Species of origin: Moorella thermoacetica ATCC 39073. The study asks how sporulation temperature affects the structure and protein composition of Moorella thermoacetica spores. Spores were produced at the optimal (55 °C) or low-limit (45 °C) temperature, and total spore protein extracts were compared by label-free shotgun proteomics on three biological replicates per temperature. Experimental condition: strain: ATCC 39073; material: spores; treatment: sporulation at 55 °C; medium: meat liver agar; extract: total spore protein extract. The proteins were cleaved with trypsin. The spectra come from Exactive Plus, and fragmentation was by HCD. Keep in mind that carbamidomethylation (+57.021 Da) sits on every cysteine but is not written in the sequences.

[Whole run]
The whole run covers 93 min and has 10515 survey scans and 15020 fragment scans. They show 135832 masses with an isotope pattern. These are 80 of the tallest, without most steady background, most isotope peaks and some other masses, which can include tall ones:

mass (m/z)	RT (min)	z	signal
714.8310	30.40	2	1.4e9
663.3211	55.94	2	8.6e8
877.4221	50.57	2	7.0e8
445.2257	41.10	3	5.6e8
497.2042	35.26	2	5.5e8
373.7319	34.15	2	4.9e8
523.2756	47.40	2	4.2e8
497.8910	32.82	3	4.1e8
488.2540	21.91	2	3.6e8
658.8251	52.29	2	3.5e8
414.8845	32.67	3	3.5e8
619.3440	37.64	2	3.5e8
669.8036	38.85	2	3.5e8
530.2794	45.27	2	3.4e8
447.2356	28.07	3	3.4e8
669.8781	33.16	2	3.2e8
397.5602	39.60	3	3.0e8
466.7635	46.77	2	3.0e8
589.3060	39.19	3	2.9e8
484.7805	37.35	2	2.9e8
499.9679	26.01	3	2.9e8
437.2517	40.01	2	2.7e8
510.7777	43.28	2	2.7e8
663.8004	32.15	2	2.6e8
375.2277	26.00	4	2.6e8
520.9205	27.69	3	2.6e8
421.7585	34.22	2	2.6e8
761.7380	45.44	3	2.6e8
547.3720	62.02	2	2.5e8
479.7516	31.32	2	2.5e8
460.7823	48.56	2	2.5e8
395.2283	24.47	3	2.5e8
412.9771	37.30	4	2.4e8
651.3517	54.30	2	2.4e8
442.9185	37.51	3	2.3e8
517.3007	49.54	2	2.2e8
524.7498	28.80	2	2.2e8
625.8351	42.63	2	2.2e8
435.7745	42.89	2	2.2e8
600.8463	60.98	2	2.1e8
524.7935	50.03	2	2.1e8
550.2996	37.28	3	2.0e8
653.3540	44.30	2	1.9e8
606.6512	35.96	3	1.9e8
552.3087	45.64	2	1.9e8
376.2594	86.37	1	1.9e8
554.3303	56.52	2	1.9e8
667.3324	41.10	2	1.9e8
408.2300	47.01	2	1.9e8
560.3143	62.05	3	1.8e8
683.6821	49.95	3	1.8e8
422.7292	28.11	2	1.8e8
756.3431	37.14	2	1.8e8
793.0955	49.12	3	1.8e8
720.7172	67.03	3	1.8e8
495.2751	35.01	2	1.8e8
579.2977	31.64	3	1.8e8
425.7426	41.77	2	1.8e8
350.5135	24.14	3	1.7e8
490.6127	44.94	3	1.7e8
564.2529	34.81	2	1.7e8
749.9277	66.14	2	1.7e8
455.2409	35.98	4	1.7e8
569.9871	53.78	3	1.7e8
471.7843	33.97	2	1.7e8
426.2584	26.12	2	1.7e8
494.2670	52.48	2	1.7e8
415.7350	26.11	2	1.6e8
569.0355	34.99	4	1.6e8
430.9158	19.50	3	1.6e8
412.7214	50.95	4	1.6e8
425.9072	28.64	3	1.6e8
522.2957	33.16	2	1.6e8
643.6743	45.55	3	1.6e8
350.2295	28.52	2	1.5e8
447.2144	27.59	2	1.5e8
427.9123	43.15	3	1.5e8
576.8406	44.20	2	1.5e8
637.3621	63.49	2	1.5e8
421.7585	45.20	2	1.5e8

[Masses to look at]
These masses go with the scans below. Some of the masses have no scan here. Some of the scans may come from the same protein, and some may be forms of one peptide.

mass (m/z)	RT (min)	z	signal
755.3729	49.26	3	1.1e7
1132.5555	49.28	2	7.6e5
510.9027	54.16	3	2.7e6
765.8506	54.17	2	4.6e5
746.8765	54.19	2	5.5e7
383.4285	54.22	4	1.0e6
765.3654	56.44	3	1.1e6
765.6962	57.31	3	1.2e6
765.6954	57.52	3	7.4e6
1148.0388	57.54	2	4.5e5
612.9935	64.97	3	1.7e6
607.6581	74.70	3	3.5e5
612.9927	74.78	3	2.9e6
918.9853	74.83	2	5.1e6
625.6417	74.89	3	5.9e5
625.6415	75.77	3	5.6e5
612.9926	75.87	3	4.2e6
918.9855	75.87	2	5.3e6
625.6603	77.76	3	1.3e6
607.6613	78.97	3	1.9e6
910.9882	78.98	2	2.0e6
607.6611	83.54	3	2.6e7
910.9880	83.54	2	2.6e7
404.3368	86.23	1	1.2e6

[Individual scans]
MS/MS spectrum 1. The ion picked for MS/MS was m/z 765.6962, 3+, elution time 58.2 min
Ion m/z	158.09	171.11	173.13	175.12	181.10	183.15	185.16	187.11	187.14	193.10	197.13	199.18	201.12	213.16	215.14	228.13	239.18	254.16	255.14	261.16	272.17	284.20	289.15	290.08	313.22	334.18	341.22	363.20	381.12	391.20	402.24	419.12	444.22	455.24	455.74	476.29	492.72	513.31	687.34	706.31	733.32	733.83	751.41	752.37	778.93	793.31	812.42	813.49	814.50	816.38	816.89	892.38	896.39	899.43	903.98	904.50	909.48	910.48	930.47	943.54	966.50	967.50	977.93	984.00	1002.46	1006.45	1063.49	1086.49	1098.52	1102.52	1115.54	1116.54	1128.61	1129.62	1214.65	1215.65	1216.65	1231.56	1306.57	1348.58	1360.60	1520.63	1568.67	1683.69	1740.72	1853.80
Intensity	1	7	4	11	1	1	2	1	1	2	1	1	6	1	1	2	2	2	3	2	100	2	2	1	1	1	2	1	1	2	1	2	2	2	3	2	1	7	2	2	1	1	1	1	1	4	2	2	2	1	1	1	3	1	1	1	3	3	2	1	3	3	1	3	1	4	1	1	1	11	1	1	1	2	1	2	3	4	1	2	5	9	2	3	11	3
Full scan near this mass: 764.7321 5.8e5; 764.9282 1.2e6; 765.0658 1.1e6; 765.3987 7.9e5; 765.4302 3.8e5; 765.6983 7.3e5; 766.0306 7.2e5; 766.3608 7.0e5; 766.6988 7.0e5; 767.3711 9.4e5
Best match: GILGYCEEPLVSRDFN(+0.98)GDPR
ID confidence: probable
Lower-ranked matches: none
From: Glyceraldehyde-3-phosphate dehydrogenase (Moth_0262, Q2RLU2)
Assigned peaks: y1-17 = 158.09, b2 = 171.11, y1 = 175.12, int. LV-28 = 185.16, int. VS = 187.11, int. LV = 213.16, y2-18 = 254.16, y2-17 = 255.14, y2 = 272.17, b3 = 284.20, int. CE = 290.08, a4 = 313.22, int. LGY = 334.18, b4 = 341.22, int. GYC = 381.12, int. CEE = 419.12, y4 = 444.22, y12^2 = 687.34, y6 = 706.31, y14^2 = 816.38, y15^2 = 896.39, y16^2 = 977.93, y17^2 = 1006.45

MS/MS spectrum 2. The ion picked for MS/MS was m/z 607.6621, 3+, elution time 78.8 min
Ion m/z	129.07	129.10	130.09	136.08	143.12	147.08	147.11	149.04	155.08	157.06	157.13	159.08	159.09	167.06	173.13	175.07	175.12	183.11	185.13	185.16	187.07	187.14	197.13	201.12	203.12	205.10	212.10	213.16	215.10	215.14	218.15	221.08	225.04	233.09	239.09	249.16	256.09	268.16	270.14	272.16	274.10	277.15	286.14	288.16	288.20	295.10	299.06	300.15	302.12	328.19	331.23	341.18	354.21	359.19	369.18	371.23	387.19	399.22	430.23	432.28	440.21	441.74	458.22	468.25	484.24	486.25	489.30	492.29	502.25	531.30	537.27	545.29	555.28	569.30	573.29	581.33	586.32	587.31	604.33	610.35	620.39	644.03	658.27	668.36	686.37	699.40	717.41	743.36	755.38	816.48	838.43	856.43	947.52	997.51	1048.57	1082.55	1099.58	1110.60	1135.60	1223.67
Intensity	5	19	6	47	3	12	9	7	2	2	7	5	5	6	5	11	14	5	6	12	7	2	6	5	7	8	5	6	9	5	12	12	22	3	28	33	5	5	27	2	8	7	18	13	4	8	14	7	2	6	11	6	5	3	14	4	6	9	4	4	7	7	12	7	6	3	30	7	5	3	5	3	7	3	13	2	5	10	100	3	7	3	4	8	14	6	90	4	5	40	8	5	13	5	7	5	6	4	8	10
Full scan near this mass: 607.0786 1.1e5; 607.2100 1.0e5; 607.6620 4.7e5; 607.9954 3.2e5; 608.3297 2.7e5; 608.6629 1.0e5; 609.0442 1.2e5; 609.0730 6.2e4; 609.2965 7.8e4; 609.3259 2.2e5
Best match: SSIVDALSTMVIDGTLAK
ID confidence: confident
Lower-ranked matches: none
From: Glyceraldehyde-3-phosphate dehydrogenase (Moth_0262, Q2RLU2)
Assigned peaks: y1-18 = 129.10, y1-17 = 130.09, a2 = 147.08, y1 = 147.11, b2-18 = 157.06, int. AL-28 = 157.13, int. GT = 159.08, b2 = 175.07, int. AL = 185.13, int. IV-28 = 185.16, int. DA = 187.07, int. TL-28 = 187.14, int. TL-18 = 197.13, y2-17 = 201.12, int. TM-28 = 205.10, int. IV = 213.16, int. VD = 215.10, int. TL = 215.14, y2 = 218.15, int. TM = 233.09, int. DGT-18 = 256.09, b3-18 = 270.14, int. ALS = 272.16, int. DGT = 274.10, int. VDA = 286.14, b3 = 288.16, int. DAL = 300.15, int. IVD = 328.19, y3 = 331.23, int. DALS = 387.19, int. IVDA = 399.22, y4 = 432.28, b5-18 = 484.24, y5 = 489.30, b5 = 502.25, a6 = 545.29, b6-18 = 555.28, b6 = 573.29, y6-18 = 586.32, y6-17 = 587.31, y6 = 604.33, b7-18 = 668.36, b7 = 686.37, y7-18 = 699.40, y7 = 717.41, y8 = 816.48, y9 = 947.52, y10 = 1048.57, y11 = 1135.60

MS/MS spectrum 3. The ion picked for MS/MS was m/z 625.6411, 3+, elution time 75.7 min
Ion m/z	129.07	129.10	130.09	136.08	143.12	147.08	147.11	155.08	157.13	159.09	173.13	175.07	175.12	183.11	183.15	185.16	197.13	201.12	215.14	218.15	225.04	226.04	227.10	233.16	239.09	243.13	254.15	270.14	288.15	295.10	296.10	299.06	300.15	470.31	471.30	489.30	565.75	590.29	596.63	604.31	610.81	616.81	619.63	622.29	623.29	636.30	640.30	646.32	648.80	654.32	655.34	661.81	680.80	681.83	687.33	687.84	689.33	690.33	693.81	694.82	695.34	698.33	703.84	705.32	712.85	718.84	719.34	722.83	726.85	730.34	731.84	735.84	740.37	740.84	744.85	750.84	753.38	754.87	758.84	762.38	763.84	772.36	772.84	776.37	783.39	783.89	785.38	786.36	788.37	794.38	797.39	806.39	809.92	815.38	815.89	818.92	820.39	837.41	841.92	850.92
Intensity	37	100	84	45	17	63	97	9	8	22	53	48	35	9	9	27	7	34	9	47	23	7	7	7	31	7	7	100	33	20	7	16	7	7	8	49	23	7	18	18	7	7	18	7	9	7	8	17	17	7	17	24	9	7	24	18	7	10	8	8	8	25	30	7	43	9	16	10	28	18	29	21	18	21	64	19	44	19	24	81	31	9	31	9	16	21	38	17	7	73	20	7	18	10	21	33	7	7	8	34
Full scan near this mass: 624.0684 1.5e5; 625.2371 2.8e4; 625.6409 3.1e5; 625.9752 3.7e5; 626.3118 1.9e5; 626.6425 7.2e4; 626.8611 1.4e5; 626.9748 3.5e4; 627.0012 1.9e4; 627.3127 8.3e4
Best match: SSIVDALSTM(+15.99)VIDGTLAK with a calcium ion in place of two protons (+37.947 Da); the site is not settled
ID confidence: possible
Lower-ranked matches: none
From: Glyceraldehyde-3-phosphate dehydrogenase (Moth_0262, Q2RLU2), if the peptide is right
Assigned peaks: y1-18 = 129.10, y1-17 = 130.09, a2 = 147.08, y1 = 147.11, b2 = 175.07, y2-17 = 201.12, y2 = 218.15, b3-18 = 270.14, b3 = 288.15, int. DAL = 300.15, y5-18 = 471.30, y5 = 489.30, y17^3 = 596.63, parent-18^3 = 619.63, y13-64^2 = 655.34, y13^2 = 687.33, y14-64^2 = 712.85, y14-18^2 = 735.84, y14^2 = 744.85, y15-64^2 = 762.38, y15-18^2 = 785.38, y15^2 = 794.38, y16-64^2 = 818.92, y16-18^2 = 841.92, y16^2 = 850.92

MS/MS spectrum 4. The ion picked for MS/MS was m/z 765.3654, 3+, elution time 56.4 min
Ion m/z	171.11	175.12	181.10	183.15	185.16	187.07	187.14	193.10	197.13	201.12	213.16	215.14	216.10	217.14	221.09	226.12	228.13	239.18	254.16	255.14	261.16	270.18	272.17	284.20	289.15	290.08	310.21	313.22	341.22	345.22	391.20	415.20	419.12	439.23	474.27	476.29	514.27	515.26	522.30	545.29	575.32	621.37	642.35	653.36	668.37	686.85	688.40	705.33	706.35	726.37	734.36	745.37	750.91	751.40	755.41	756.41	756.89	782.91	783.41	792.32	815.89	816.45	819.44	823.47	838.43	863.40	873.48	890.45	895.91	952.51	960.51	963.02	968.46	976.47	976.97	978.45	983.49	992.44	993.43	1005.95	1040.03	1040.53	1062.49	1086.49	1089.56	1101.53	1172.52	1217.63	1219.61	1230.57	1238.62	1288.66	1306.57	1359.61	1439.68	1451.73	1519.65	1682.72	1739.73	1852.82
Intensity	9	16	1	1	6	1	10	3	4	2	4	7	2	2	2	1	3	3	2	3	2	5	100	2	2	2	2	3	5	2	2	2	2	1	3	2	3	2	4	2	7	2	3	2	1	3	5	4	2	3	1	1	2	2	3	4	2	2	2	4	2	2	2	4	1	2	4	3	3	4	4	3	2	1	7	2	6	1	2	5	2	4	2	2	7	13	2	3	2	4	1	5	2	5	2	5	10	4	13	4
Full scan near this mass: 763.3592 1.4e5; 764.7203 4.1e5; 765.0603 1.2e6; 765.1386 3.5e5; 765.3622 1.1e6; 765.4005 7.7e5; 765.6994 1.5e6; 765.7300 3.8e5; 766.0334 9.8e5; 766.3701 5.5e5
Relative to scan 1, the neutral mass is about 0.99 Da lighter. Recurring here: that scan's b2, b3, b4, y1 and y2. Moved by the same mass, divided by the ion's charge: that scan's y6 to 705.33, y12^2 to 686.85, y14^2 to 815.89, y15^2 to 895.91, y17^2 to 1005.95.
Best match: GILGYCEEPLVSRDFNGDPR
ID confidence: confident
Lower-ranked matches: none
From: Glyceraldehyde-3-phosphate dehydrogenase (Moth_0262, Q2RLU2)
Assigned peaks: b2 = 171.11, y1 = 175.12, y2-18 = 254.16, y2-17 = 255.14, y2 = 272.17, b3 = 284.20, int. PLV = 310.21, a4 = 313.22, b4 = 341.22, int. PLVSRD = 668.37, y12^2 = 686.85, y6 = 705.33, y14^2 = 815.89, y15^2 = 895.91, y17^2 = 1005.95, y18^2 = 1062.49
Probable second peptide in the scan: ITIGESQIYAQHEGLTLYTR (3+, m/z 765.06): b2 = 215.14, y3 = 439.23, y5 = 653.36, y7 = 823.47, y8 = 952.51, y9 = 1089.56, y10 = 1217.63, y11 = 1288.66, y12 = 1451.73

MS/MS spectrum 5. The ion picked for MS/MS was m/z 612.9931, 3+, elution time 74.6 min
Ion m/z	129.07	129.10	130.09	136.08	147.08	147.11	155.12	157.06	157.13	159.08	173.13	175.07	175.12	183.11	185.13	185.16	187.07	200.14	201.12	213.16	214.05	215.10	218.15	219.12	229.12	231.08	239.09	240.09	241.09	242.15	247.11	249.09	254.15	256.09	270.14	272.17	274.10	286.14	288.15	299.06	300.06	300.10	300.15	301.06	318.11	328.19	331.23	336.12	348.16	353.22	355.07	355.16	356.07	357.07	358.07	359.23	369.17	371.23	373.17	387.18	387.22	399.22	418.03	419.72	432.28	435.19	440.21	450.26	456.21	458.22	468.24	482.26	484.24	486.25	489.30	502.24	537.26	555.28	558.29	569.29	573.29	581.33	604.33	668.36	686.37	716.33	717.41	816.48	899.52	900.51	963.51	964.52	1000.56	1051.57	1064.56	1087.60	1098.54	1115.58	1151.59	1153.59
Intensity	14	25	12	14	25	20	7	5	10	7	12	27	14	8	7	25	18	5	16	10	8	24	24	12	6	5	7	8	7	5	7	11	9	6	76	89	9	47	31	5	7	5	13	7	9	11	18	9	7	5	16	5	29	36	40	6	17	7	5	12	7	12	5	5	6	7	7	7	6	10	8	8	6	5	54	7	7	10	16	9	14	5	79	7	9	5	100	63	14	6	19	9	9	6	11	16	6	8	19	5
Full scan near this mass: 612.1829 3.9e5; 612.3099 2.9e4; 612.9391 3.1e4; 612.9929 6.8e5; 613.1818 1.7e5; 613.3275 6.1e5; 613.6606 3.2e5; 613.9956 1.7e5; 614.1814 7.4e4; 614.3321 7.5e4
Against scan 2, this peptide measures about 15.99 Da heavier. The peaks in common include that scan's y1, y2, y3, y4, y5, y6, y7 and y8. Shifted by that mass: scan 2's y9 to 963.51, y10 to 1064.56, y11 to 1151.59.
Best match: SSIVDALSTM(+15.99)VIDGTLAK
ID confidence: confident
Lower-ranked matches: none
From: Glyceraldehyde-3-phosphate dehydrogenase (Moth_0262, Q2RLU2)
Assigned peaks: y1-18 = 129.10, y1-17 = 130.09, a2 = 147.08, y1 = 147.11, b2-18 = 157.06, int. AL-28 = 157.13, int. GT = 159.08, b2 = 175.07, int. AL = 185.13, int. IV-28 = 185.16, int. DA = 187.07, y2-18 = 200.14, y2-17 = 201.12, int. IV = 213.16, int. VD = 215.10, y2 = 218.15, int. M(+15.99)V-28 = 219.12, int. ID = 229.12, int. TM(+15.99)-18 = 231.08, int. M(+15.99)V = 247.11, int. TM(+15.99) = 249.09, int. DGT-18 = 256.09, b3-18 = 270.14, int. DGT = 274.10, int. VDA = 286.14, b3 = 288.15, int. DAL = 300.15, int. STM(+15.99)-18 = 318.11, int. IVD = 328.19, y3 = 331.23, int. STM(+15.99) = 336.12, int. TM(+15.99)V = 348.16, a4 = 359.23, b4 = 387.22, int. IVDA = 399.22, y4 = 432.28, int. STM(+15.99)V = 435.19, y9^2 = 482.26, b5-18 = 484.24, y5 = 489.30, b6-18 = 555.28, b6 = 573.29, y6 = 604.33, y13^2 = 668.36, b7 = 686.37, y7 = 717.41, y8 = 816.48, y9-64 = 899.52, y9 = 963.51, y10-64 = 1000.56, y10 = 1064.56, y11-64 = 1087.60, y11 = 1151.59

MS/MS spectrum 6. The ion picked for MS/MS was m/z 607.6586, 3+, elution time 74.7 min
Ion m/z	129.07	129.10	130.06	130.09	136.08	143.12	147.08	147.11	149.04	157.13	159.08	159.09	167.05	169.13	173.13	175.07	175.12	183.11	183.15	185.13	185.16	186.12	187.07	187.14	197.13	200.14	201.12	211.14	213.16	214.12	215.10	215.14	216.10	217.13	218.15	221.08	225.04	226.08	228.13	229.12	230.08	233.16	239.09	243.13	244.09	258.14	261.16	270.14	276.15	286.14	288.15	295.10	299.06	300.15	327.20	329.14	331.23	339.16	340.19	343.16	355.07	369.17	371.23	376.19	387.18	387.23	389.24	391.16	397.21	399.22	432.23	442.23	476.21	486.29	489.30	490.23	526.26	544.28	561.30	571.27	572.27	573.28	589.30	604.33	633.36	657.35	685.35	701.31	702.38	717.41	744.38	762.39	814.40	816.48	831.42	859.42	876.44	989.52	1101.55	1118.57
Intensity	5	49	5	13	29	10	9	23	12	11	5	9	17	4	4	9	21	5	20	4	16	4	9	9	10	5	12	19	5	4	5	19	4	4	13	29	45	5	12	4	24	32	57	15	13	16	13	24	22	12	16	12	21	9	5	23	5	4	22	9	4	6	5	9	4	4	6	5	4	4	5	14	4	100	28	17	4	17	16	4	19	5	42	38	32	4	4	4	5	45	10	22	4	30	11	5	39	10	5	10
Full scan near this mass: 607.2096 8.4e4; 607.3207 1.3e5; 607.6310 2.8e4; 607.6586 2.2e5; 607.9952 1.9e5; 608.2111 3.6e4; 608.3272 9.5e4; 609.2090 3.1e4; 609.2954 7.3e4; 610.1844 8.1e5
Same precursor as scan 2, but 4 min earlier. Recurring here: scan 2's b3, y1, y2, y3, y5, y6, y7 and y8.
Best match: SSIVDALSTMVIDGTLAK
ID confidence: confident
Lower-ranked matches: none
From: Glyceraldehyde-3-phosphate dehydrogenase (Moth_0262, Q2RLU2)
Assigned peaks: y1-18 = 129.10, y1-17 = 130.09, a2 = 147.08, y1 = 147.11, b2 = 175.07, y2-18 = 200.14, y2-17 = 201.12, y2 = 218.15, b3-18 = 270.14, b3 = 288.15, y3 = 331.23, y5 = 489.30, y6 = 604.33, y7 = 717.41, y8 = 816.48, y11-17 = 1118.57
Probable second peptide in the scan: FLDNVIEINEFPLEK (3+, m/z 607.32): b2 = 261.16, y2 = 276.15, b3 = 376.19, y3 = 389.24, y4 = 486.29, b4 = 490.23, b5 = 589.30, y5 = 633.36, b6 = 702.38, y6 = 762.39, b7 = 831.42, y7 = 876.44, y8 = 989.52

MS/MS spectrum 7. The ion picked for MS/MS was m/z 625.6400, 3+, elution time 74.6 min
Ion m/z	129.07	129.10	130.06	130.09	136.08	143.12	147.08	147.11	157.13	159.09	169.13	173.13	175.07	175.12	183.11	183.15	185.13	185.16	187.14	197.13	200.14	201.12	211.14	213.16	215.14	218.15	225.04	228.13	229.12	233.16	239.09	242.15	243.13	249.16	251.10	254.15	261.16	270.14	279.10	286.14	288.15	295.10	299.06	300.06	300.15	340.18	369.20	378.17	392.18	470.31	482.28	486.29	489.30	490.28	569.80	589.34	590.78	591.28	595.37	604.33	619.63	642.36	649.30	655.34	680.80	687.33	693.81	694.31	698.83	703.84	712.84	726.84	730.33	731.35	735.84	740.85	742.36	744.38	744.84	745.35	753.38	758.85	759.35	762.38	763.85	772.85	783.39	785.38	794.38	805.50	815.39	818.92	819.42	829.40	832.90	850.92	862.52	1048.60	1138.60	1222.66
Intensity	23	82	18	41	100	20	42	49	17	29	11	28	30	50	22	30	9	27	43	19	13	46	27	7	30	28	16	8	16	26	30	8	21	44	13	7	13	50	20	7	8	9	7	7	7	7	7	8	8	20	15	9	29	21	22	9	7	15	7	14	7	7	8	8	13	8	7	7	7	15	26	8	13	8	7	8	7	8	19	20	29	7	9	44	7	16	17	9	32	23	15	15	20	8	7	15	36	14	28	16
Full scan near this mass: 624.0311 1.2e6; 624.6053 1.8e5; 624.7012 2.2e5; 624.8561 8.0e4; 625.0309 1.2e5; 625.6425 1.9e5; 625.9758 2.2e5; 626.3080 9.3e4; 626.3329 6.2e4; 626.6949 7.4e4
Best match: SSIVDALSTM(+15.99)VIDGTLAK plus a calcium ion in place of two protons (+37.947 Da), site not determined
ID confidence: possible
Lower-ranked matches: none
From: Glyceraldehyde-3-phosphate dehydrogenase (Moth_0262, Q2RLU2), if the peptide is right
Assigned peaks: y1-18 = 129.10, y1-17 = 130.09, a2 = 147.08, y1 = 147.11, b2 = 175.07, y2-18 = 200.14, y2-17 = 201.12, y2 = 218.15, b3-18 = 270.14, int. IDG = 286.14, b3 = 288.15, y5 = 489.30, y6 = 604.33, parent-18^3 = 619.63, y14-64^2 = 712.84, y14-18^2 = 735.84, y14^2 = 744.84, y14^2 M+1 = 745.35, y15-64^2 = 762.38, y15-18^2 = 785.38, y15^2 = 794.38, y16^2 = 850.92

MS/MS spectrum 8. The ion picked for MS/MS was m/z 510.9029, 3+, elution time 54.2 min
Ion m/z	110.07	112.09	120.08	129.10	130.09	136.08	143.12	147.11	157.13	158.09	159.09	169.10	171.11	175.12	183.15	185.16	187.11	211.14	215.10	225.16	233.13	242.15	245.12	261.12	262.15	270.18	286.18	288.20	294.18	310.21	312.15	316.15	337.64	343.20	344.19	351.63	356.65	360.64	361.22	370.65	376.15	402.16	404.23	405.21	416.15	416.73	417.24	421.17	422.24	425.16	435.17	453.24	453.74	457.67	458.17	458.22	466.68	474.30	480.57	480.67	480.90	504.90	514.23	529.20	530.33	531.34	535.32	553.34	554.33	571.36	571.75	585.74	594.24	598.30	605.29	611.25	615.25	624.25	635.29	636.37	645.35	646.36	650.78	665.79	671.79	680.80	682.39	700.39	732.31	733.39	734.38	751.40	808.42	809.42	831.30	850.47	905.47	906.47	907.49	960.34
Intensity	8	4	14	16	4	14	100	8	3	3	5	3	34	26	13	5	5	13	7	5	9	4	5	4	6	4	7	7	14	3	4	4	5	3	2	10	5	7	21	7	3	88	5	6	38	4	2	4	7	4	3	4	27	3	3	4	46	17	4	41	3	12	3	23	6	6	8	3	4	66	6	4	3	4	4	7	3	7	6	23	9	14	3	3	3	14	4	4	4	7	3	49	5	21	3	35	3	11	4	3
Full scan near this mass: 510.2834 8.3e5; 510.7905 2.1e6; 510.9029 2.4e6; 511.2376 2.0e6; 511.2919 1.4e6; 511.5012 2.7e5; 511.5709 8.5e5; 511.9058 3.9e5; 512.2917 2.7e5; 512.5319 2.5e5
Relative to scan 4, this peptide measures about 763.39 Da lighter. Recurring here: scan 4's b2 and y1. Shifted by that mass, divided by the ion's charge: that scan's y17^2 to 624.25 (y10^2 here), y18^2 to 680.80 (y11^2 here).
Best match: GILGYCEEPLVSR and a calcium ion in place of two protons (+37.947 Da), position not fixed by the fragments
ID confidence: probable
Lower-ranked matches: none
From: Glyceraldehyde-3-phosphate dehydrogenase (Moth_0262, Q2RLU2)
Assigned peaks: immonium R-17 = 112.09, immonium Y = 136.08, a2 = 143.12, y1-17 = 158.09, b2 = 171.11, y1 = 175.12, y2-17 = 245.12, y2 = 262.15, y5^2 = 286.18, int. PLV = 310.21, y3-17 = 344.19, y3 = 361.22, y4 = 474.30, parent-18^3 = 504.90, y5-18 = 553.34, y5-17 = 554.33, y5 = 571.36, y10-18^2 = 615.25, y10^2 = 624.25, y11-18^2 = 671.79, y11^2 = 680.80, y6-18 = 682.39, y6 = 700.39, b7 = 831.30, b8 = 960.34

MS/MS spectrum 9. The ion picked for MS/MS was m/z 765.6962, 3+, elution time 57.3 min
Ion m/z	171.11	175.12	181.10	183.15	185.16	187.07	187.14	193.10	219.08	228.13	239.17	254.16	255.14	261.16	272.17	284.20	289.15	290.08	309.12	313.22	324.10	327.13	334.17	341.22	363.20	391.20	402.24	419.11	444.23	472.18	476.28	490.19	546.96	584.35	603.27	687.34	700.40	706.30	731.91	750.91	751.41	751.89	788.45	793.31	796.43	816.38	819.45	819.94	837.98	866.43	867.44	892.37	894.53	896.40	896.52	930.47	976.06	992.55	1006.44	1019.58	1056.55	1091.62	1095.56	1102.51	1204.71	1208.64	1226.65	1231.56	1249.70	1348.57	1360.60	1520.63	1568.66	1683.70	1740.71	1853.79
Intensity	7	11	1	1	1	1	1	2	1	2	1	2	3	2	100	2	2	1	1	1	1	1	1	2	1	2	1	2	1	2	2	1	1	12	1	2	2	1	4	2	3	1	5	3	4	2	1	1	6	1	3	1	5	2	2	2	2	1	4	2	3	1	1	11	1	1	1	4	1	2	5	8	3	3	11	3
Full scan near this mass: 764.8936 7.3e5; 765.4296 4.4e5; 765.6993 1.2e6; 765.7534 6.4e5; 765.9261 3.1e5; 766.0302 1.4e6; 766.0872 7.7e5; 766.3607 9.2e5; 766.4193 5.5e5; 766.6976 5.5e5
Same precursor as scan 1. Shared peaks include that scan's y1, y2, y4, y6, y12^2, y14^2, y15^2 and y17^2.
Best match: GILGYCEEPLVSRDFN(+0.98)GDPR
ID confidence: probable
Lower-ranked matches: none
From: Glyceraldehyde-3-phosphate dehydrogenase (Moth_0262, Q2RLU2)
Assigned peaks: b2 = 171.11, y1 = 175.12, y2-18 = 254.16, y2-17 = 255.14, y2 = 272.17, b3 = 284.20, int. CE = 290.08, a4 = 313.22, int. YC = 324.10, int. LGY = 334.17, b4 = 341.22, y4 = 444.23, y12^2 = 687.34, y6 = 706.30, y14^2 = 816.38, y15^2 = 896.40, y17^2 = 1006.44

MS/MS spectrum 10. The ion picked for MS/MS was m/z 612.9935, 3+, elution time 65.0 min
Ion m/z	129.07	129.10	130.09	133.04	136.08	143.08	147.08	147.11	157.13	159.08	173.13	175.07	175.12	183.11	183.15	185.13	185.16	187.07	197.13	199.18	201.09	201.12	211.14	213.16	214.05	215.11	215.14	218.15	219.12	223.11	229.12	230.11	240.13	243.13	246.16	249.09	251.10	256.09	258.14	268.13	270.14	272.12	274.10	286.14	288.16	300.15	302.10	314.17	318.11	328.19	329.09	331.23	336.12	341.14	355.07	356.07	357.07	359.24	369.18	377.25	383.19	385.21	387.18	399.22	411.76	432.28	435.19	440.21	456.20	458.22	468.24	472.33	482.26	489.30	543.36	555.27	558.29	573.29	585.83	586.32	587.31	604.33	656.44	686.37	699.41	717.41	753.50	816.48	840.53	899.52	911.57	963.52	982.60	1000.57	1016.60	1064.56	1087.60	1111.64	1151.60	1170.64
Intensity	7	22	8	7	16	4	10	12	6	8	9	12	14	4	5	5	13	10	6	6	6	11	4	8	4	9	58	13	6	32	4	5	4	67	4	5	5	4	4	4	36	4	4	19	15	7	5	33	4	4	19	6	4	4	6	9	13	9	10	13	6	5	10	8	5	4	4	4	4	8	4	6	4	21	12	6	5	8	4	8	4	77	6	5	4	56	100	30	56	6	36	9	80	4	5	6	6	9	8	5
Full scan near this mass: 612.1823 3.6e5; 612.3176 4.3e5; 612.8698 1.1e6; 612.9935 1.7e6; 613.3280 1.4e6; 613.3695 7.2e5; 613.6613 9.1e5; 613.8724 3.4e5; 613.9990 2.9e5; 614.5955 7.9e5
The same precursor as scan 5, but 10 min earlier. Shared peaks include scan 5's y4, y5, y6, y7, y8, y9, y10 and y11.
Best match: SSIVDALSTM(+15.99)VIDGTLAK
ID confidence: confident
Lower-ranked matches: none
From: Glyceraldehyde-3-phosphate dehydrogenase (Moth_0262, Q2RLU2)
Assigned peaks: y1-18 = 129.10, y1-17 = 130.09, a2 = 147.08, y1 = 147.11, b2 = 175.07, y2-17 = 201.12, y2 = 218.15, b3-18 = 270.14, int. VDA = 286.14, b3 = 288.16, int. DAL = 300.15, int. STM(+15.99)-18 = 318.11, int. IVD = 328.19, y3 = 331.23, int. STM(+15.99) = 336.12, int. IVDA = 399.22, y4 = 432.28, int. STM(+15.99)V = 435.19, y5 = 489.30, b6-18 = 555.27, b6 = 573.29, y6-18 = 586.32, y6 = 604.33, b7 = 686.37, y7-18 = 699.41, y7 = 717.41, y8 = 816.48, y9-64 = 899.52, y9 = 963.52, y10-64 = 1000.57, y10 = 1064.56, y11-64 = 1087.60, y11 = 1151.60
Probable second peptide in the scan: LEAASPLAILAR (2+, m/z 612.87): y1 = 175.12, b2 = 243.13, y2 = 246.16, b3 = 314.17, y3 = 359.24, b4 = 385.21, y5 = 543.36, y6 = 656.44, y7 = 753.50, y8 = 840.53, y9 = 911.57, y10 = 982.60

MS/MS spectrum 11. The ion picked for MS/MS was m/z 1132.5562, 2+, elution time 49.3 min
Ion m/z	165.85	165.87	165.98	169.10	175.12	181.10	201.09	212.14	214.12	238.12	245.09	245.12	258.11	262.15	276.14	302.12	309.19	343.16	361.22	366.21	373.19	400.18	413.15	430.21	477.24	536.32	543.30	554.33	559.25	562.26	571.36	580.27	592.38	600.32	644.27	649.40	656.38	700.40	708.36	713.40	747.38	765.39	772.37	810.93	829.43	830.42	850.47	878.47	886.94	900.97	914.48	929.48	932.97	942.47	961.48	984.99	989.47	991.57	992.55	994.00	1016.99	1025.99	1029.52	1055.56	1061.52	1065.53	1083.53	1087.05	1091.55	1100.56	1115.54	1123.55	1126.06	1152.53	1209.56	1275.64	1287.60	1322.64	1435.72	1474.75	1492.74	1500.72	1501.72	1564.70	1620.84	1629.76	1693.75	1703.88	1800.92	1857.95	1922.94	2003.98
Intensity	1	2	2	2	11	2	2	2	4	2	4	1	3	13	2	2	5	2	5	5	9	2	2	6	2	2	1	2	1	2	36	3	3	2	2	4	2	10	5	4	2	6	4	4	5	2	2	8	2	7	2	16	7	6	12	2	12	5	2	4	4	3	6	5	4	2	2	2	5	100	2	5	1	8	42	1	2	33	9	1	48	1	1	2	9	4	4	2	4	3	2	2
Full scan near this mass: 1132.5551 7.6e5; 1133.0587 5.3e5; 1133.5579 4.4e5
Against scan 8, this peptide measures about 733.41 Da heavier. The peaks in common include that scan's y1, y2, y3, y5 and y6. Shifted by that mass: scan 8's b7 to 1564.70 (b15 here), b8 to 1693.75 (b16 here).
Best match: AAAEGPM(+15.99)KGILGYCEEPLVSR
ID confidence: confident
Lower-ranked matches: none
From: Glyceraldehyde-3-phosphate dehydrogenase (Moth_0262, Q2RLU2)
Assigned peaks: y1 = 175.12, int. AE = 201.09, b3 = 214.12, int. PM(+15.99) = 245.09, y2-17 = 245.12, int. AEG = 258.11, y2 = 262.15, int. M(+15.99)K = 276.14, int. GPM(+15.99) = 302.12, b4 = 343.16, y3 = 361.22, int. PM(+15.99)K = 373.19, b5 = 400.18, int. GPM(+15.99)K = 430.21, y5-17 = 554.33, y5 = 571.36, b7-64 = 580.27, b7 = 644.27, int. PM(+15.99)KGIL = 656.38, y6 = 700.40, b8-64 = 708.36, b9-64 = 765.39, b8 = 772.37, y14^2 = 810.93, b10-64 = 878.47, y16-64^2 = 900.97, a10 = 914.48, y17-64^2 = 929.48, y16^2 = 932.97, b10 = 942.47, y17^2 = 961.48, y8 = 989.47, y18-64^2 = 994.00, y18-18^2 = 1016.99, y18^2 = 1025.99, y19-64^2 = 1029.52, b11 = 1055.56, y19^2 = 1061.52, parent-64^2 = 1100.56, parent-18^2 = 1123.55, y9 = 1152.53, y10 = 1209.56, b13 = 1275.64, y11 = 1322.64, y12 = 1435.72, y13 = 1492.74, b15-64 = 1500.72, b15-64 M+1 = 1501.72, b15 = 1564.70, y14 = 1620.84, b16-64 = 1629.76, b16 = 1693.75, y15-64 = 1703.88, y16-64 = 1800.92, y17-64 = 1857.95

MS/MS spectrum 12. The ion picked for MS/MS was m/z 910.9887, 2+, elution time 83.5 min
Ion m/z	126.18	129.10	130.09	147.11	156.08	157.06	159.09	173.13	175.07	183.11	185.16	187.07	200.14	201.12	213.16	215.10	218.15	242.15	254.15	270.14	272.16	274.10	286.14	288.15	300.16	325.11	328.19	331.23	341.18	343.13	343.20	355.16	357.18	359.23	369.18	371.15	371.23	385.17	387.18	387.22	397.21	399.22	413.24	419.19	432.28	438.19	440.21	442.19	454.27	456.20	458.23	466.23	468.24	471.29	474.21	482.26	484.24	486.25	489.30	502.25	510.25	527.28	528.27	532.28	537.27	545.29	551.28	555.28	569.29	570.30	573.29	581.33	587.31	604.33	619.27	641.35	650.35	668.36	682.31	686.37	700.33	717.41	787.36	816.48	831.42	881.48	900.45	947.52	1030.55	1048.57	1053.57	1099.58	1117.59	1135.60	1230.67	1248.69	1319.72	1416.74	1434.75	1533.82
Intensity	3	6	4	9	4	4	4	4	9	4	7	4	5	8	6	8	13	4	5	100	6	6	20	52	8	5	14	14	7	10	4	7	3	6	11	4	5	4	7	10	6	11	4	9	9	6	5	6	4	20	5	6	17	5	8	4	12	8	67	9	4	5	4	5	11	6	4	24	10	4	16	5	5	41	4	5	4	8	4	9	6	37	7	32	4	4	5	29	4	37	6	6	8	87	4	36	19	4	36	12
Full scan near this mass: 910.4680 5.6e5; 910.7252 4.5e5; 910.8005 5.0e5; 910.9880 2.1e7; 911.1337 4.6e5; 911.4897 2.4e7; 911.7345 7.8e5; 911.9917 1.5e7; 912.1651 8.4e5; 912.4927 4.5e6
The same neutral mass as scan 2, in a different charge state, but 5 min later. Recurring here: that scan's y4, y5, y6, y7, y8, y9, y10 and y11.
Best match: SSIVDALSTMVIDGTLAK
ID confidence: confident
Lower-ranked matches: none
From: Glyceraldehyde-3-phosphate dehydrogenase (Moth_0262, Q2RLU2)
Assigned peaks: y1-18 = 129.10, y1-17 = 130.09, y1 = 147.11, b2-18 = 157.06, b2 = 175.07, int. IV-28 = 185.16, int. DA = 187.07, y2-18 = 200.14, y2-17 = 201.12, int. IV = 213.16, int. VD = 215.10, y2 = 218.15, int. ALS-18 = 254.15, b3-18 = 270.14, int. ALS = 272.16, int. DGT = 274.10, int. VDA = 286.14, b3 = 288.15, int. DAL = 300.16, int. IVD = 328.19, y3 = 331.23, int. GTLA = 343.20, a4 = 359.23, int. DALS = 387.18, b4 = 387.22, int. IVDA = 399.22, int. STMV = 419.19, y4 = 432.28, y5-18 = 471.29, b5-18 = 484.24, y5 = 489.30, b5 = 502.25, a6 = 545.29, b6-18 = 555.28, b6 = 573.29, y6 = 604.33, b7-18 = 668.36, b7 = 686.37, y7 = 717.41, y8 = 816.48, y9 = 947.52, y10-18 = 1030.55, y10 = 1048.57, y11-18 = 1117.59, y11 = 1135.60, y12-18 = 1230.67, y12 = 1248.69, y13 = 1319.72, y14-18 = 1416.74, y14 = 1434.75, y15 = 1533.82

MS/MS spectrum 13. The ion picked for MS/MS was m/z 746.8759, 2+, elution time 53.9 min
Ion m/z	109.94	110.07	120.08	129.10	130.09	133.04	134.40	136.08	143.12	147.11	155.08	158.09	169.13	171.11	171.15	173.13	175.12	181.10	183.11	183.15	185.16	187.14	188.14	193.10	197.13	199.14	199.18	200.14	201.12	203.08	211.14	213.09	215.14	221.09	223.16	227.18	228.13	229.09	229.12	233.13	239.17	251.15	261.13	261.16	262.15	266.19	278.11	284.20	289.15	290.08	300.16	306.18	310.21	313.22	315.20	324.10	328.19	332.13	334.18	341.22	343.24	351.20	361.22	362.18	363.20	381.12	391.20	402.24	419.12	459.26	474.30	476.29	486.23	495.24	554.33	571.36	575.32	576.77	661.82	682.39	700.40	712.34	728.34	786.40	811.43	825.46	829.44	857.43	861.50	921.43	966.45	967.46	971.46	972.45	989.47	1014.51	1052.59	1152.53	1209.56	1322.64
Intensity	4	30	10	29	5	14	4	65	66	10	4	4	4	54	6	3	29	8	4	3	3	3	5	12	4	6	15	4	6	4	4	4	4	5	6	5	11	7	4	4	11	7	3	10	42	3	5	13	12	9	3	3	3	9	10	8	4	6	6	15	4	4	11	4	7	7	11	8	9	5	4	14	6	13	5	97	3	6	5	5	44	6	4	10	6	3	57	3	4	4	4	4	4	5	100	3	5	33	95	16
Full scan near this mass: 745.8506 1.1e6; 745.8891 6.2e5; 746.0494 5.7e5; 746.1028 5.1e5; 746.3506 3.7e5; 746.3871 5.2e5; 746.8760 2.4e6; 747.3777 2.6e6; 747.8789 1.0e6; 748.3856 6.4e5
Against scan 8, the neutral mass is about 37.95 Da lighter. The peaks in common include scan 8's b2, y1, y2, y3, y4, y5 and y6. Moved by the same mass, divided by the ion's charge: scan 8's y11^2 to 661.82.
Best match: GILGYCEEPLVSR
ID confidence: confident
Lower-ranked matches: none
From: Glyceraldehyde-3-phosphate dehydrogenase (Moth_0262, Q2RLU2)
Assigned peaks: immonium C(cam) = 133.04, immonium Y = 136.08, a2 = 143.12, y1-17 = 158.09, b2 = 171.11, y1 = 175.12, int. PL-28 = 183.15, int. GY-28 = 193.10, int. IL-28 = 199.18, int. PL = 211.14, int. GY = 221.09, int. IL = 227.18, y2 = 262.15, b3-18 = 266.19, b3 = 284.20, int. CE = 290.08, int. PLV = 310.21, a4 = 313.22, int. YC = 324.10, int. LGY = 334.18, b4 = 341.22, y3 = 361.22, int. GYC = 381.12, y4 = 474.30, y8-18^2 = 486.23, y8^2 = 495.24, y5-17 = 554.33, y5 = 571.36, y9^2 = 576.77, y11^2 = 661.82, y6-18 = 682.39, y6 = 700.40, y7-18 = 811.43, y7 = 829.44, y8-18 = 971.46, y8-17 = 972.45, y8 = 989.47, y9 = 1152.53, y10 = 1209.56, y11 = 1322.64

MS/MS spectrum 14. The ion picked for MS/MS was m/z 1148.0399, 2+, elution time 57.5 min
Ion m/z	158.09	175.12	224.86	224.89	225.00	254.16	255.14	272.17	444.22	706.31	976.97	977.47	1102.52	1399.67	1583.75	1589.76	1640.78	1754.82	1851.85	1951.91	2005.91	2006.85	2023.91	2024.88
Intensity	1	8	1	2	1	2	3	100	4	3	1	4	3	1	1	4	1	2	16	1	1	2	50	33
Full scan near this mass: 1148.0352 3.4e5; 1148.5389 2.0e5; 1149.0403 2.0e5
The same neutral mass as scan 1, in a different charge state. Shared peaks include that scan's y1, y2, y4 and y6.
Best match: GILGYCEEPLVSRDFN(+0.98)GDPR
ID confidence: possible
Lower-ranked matches: none
From: Glyceraldehyde-3-phosphate dehydrogenase (Moth_0262, Q2RLU2), if the peptide is right
Assigned peaks: y1-17 = 158.09, y1 = 175.12, y2-18 = 254.16, y2-17 = 255.14, y2 = 272.17, y4 = 444.22, y6 = 706.31, b14 = 1589.76, b16 = 1851.85, b18-18 = 2005.91, b18-17 = 2006.85, b18 = 2023.91

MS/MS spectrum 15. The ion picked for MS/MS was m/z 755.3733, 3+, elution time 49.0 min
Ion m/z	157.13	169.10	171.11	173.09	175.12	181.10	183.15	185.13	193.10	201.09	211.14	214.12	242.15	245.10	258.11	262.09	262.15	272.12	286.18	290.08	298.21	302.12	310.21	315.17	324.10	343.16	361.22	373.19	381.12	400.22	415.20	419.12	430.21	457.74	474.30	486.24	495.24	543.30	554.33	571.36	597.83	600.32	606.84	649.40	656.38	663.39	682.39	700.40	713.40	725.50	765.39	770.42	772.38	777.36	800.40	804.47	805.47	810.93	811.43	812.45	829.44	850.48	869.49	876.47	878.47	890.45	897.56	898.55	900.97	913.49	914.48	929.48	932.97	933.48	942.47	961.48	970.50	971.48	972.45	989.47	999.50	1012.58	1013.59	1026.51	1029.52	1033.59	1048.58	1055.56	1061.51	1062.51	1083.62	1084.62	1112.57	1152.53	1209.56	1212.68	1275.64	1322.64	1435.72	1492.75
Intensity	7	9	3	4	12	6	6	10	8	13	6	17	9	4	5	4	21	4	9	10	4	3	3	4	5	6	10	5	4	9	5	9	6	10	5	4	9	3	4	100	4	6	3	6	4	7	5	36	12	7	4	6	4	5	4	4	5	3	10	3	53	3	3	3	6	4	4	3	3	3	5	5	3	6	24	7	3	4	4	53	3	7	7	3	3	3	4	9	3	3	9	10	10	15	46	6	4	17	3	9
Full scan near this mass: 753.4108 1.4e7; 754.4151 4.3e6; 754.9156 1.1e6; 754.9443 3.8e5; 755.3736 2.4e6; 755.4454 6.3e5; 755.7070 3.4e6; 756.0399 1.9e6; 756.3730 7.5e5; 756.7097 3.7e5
The same neutral mass as scan 11, in a different charge state and at about the same time. Recurring here: that scan's y10, y11, y12, y13, y14^2, y16^2, y17^2 and y19^2.
Best match: AAAEGPM(+15.99)KGILGYCEEPLVSR
ID confidence: confident
Lower-ranked matches: none
From: Glyceraldehyde-3-phosphate dehydrogenase (Moth_0262, Q2RLU2)
Assigned peaks: int. GI = 171.11, int. AE-28 = 173.09, y1 = 175.12, int. PL-28 = 183.15, int. AE = 201.09, int. PL = 211.14, b3 = 214.12, int. PM(+15.99) = 245.10, int. AEG = 258.11, int. CE-28 = 262.09, y2 = 262.15, int. AAE = 272.12, y5^2 = 286.18, int. CE = 290.08, int. GPM(+15.99) = 302.12, int. PLV = 310.21, a4 = 315.17, int. YC = 324.10, b4 = 343.16, y3 = 361.22, int. PM(+15.99)K = 373.19, int. GYC = 381.12, b9^2 = 415.20, int. CEE = 419.12, int. GPM(+15.99)K = 430.21, y4 = 474.30, y8-18^2 = 486.24, y8^2 = 495.24, int. PM(+15.99)KGI = 543.30, y5-17 = 554.33, y5 = 571.36, int. PM(+15.99)KGIL = 656.38, y6-18 = 682.39, y6 = 700.40, b9-64 = 765.39, y14^2 = 810.93, y7-18 = 811.43, y7 = 829.44, b10-64 = 878.47, y16-64^2 = 900.97, a10 = 914.48, y17-64^2 = 929.48, y16^2 = 932.97, b10 = 942.47, y17^2 = 961.48, y8-17 = 972.45, y8 = 989.47, y19-64^2 = 1029.52, b12-64 = 1048.58, b11 = 1055.56, y19^2 = 1061.51, b12 = 1112.57, y9 = 1152.53, y10 = 1209.56, b13 = 1275.64, y11 = 1322.64, y12 = 1435.72, y13 = 1492.75

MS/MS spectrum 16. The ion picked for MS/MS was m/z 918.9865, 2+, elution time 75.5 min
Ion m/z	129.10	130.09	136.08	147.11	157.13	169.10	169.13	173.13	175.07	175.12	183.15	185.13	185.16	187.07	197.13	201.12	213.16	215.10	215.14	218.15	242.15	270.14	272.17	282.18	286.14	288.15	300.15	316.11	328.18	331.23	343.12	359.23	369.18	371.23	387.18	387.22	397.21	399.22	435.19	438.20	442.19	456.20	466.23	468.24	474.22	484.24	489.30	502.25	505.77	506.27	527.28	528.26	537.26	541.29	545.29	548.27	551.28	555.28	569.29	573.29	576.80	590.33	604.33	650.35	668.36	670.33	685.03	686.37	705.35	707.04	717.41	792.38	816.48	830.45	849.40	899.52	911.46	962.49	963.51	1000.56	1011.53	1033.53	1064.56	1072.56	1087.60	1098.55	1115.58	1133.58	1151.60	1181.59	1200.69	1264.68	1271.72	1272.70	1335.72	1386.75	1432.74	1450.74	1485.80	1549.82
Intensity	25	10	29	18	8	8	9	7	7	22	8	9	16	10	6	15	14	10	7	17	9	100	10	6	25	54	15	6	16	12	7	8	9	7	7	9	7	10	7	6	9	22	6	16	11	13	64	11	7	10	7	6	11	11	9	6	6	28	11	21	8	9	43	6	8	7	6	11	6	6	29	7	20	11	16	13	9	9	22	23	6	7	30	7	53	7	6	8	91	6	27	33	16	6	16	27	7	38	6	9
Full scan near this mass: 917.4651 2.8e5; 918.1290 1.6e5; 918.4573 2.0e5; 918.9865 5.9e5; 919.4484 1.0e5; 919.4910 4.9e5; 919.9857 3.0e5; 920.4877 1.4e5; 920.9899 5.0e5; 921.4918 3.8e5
The same neutral mass as scan 10, at another charge, but 11 min later. The peaks in common include scan 10's y3, y5, y6, y7, y8, y9, y10 and y11.
Best match: SSIVDALSTM(+15.99)VIDGTLAK
ID confidence: confident
Lower-ranked matches: none
From: Glyceraldehyde-3-phosphate dehydrogenase (Moth_0262, Q2RLU2)
Assigned peaks: y1-18 = 129.10, y1-17 = 130.09, y1 = 147.11, int. AL-28 = 157.13, b2 = 175.07, int. AL = 185.13, int. IV-28 = 185.16, int. DA = 187.07, int. TL-18 = 197.13, y2-17 = 201.12, int. IV = 213.16, int. VD = 215.10, int. TL = 215.14, y2 = 218.15, b3-18 = 270.14, int. VDA = 286.14, b3 = 288.15, int. DAL = 300.15, int. IVD = 328.18, y3 = 331.23, a4 = 359.23, int. DALS = 387.18, b4 = 387.22, int. IVDA = 399.22, int. STM(+15.99)V = 435.19, b5-18 = 484.24, y5 = 489.30, b5 = 502.25, a6 = 545.29, b6-18 = 555.28, b6 = 573.29, y6 = 604.33, y13^2 = 668.36, b7 = 686.37, y7 = 717.41, y8 = 816.48, y9-64 = 899.52, y9 = 963.51, y10-64 = 1000.56, y10 = 1064.56, y11-64 = 1087.60, y11-18 = 1133.58, y11 = 1151.60, y12-64 = 1200.69, y12 = 1264.68, y13-64 = 1271.72, y13 = 1335.72, y14-64 = 1386.75, y14-18 = 1432.74, y14 = 1450.74, y15 = 1549.82

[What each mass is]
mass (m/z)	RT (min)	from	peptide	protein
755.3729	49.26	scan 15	AAAEGPM(+15.99)KGILGYCEEPLVSR	Glyceraldehyde-3-phosphate dehydrogenase (Q2RLU2)
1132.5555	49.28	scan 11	AAAEGPM(+15.99)KGILGYCEEPLVSR	Glyceraldehyde-3-phosphate dehydrogenase (Q2RLU2)
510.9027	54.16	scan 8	GILGYCEEPLVSR with a calcium ion in place of two protons (+37.947 Da) (unlocalised)	Glyceraldehyde-3-phosphate dehydrogenase (Q2RLU2)
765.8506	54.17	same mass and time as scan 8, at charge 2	GILGYCEEPLVSR plus a calcium ion in place of two protons (+37.947 Da), site not determined	Glyceraldehyde-3-phosphate dehydrogenase (Q2RLU2)
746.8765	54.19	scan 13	GILGYCEEPLVSR	Glyceraldehyde-3-phosphate dehydrogenase (Q2RLU2)
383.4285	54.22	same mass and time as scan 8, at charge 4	GILGYCEEPLVSR and a calcium ion in place of two protons (+37.947 Da), position not fixed by the fragments	Glyceraldehyde-3-phosphate dehydrogenase (Q2RLU2)
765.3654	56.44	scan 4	GILGYCEEPLVSRDFNGDPR	Glyceraldehyde-3-phosphate dehydrogenase (Q2RLU2)
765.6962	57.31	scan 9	GILGYCEEPLVSRDFN(+0.98)GDPR	Glyceraldehyde-3-phosphate dehydrogenase (Q2RLU2)
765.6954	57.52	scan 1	GILGYCEEPLVSRDFN(+0.98)GDPR	Glyceraldehyde-3-phosphate dehydrogenase (Q2RLU2)
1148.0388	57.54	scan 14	GILGYCEEPLVSRDFN(+0.98)GDPR (uncertain)	Glyceraldehyde-3-phosphate dehydrogenase (Q2RLU2), if the peptide is right
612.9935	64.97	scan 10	SSIVDALSTM(+15.99)VIDGTLAK	Glyceraldehyde-3-phosphate dehydrogenase (Q2RLU2)
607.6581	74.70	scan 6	SSIVDALSTMVIDGTLAK	Glyceraldehyde-3-phosphate dehydrogenase (Q2RLU2)
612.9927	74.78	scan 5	SSIVDALSTM(+15.99)VIDGTLAK	Glyceraldehyde-3-phosphate dehydrogenase (Q2RLU2)
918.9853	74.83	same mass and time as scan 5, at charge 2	SSIVDALSTM(+15.99)VIDGTLAK	Glyceraldehyde-3-phosphate dehydrogenase (Q2RLU2)
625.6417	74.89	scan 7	SSIVDALSTM(+15.99)VIDGTLAK + a calcium ion in place of two protons (+37.947 Da) (site open) (only a guess)	Glyceraldehyde-3-phosphate dehydrogenase (Q2RLU2), if the peptide is right
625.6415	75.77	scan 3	SSIVDALSTM(+15.99)VIDGTLAK with a calcium ion in place of two protons (+37.947 Da); the site is not settled (only a guess)	Glyceraldehyde-3-phosphate dehydrogenase (Q2RLU2), if the peptide is right
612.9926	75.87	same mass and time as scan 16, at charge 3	SSIVDALSTM(+15.99)VIDGTLAK	Glyceraldehyde-3-phosphate dehydrogenase (Q2RLU2)
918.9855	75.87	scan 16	SSIVDALSTM(+15.99)VIDGTLAK	Glyceraldehyde-3-phosphate dehydrogenase (Q2RLU2)
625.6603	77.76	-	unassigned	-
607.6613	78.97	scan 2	SSIVDALSTMVIDGTLAK	Glyceraldehyde-3-phosphate dehydrogenase (Q2RLU2)
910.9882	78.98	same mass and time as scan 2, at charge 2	SSIVDALSTMVIDGTLAK	Glyceraldehyde-3-phosphate dehydrogenase (Q2RLU2)
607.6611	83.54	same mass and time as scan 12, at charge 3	SSIVDALSTMVIDGTLAK	Glyceraldehyde-3-phosphate dehydrogenase (Q2RLU2)
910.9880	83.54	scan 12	SSIVDALSTMVIDGTLAK	Glyceraldehyde-3-phosphate dehydrogenase (Q2RLU2)
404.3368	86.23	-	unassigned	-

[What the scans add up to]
- Scans 1, 2, 4, 5, 6, 8, 9, 10, 11, 12, 13, 15 and 16: 4 peptides of Glyceraldehyde-3-phosphate dehydrogenase (Moth_0262, Q2RLU2). These scans cover residues 263-308 of its 335 residues. Scans 3, 7 and 14 may belong here too.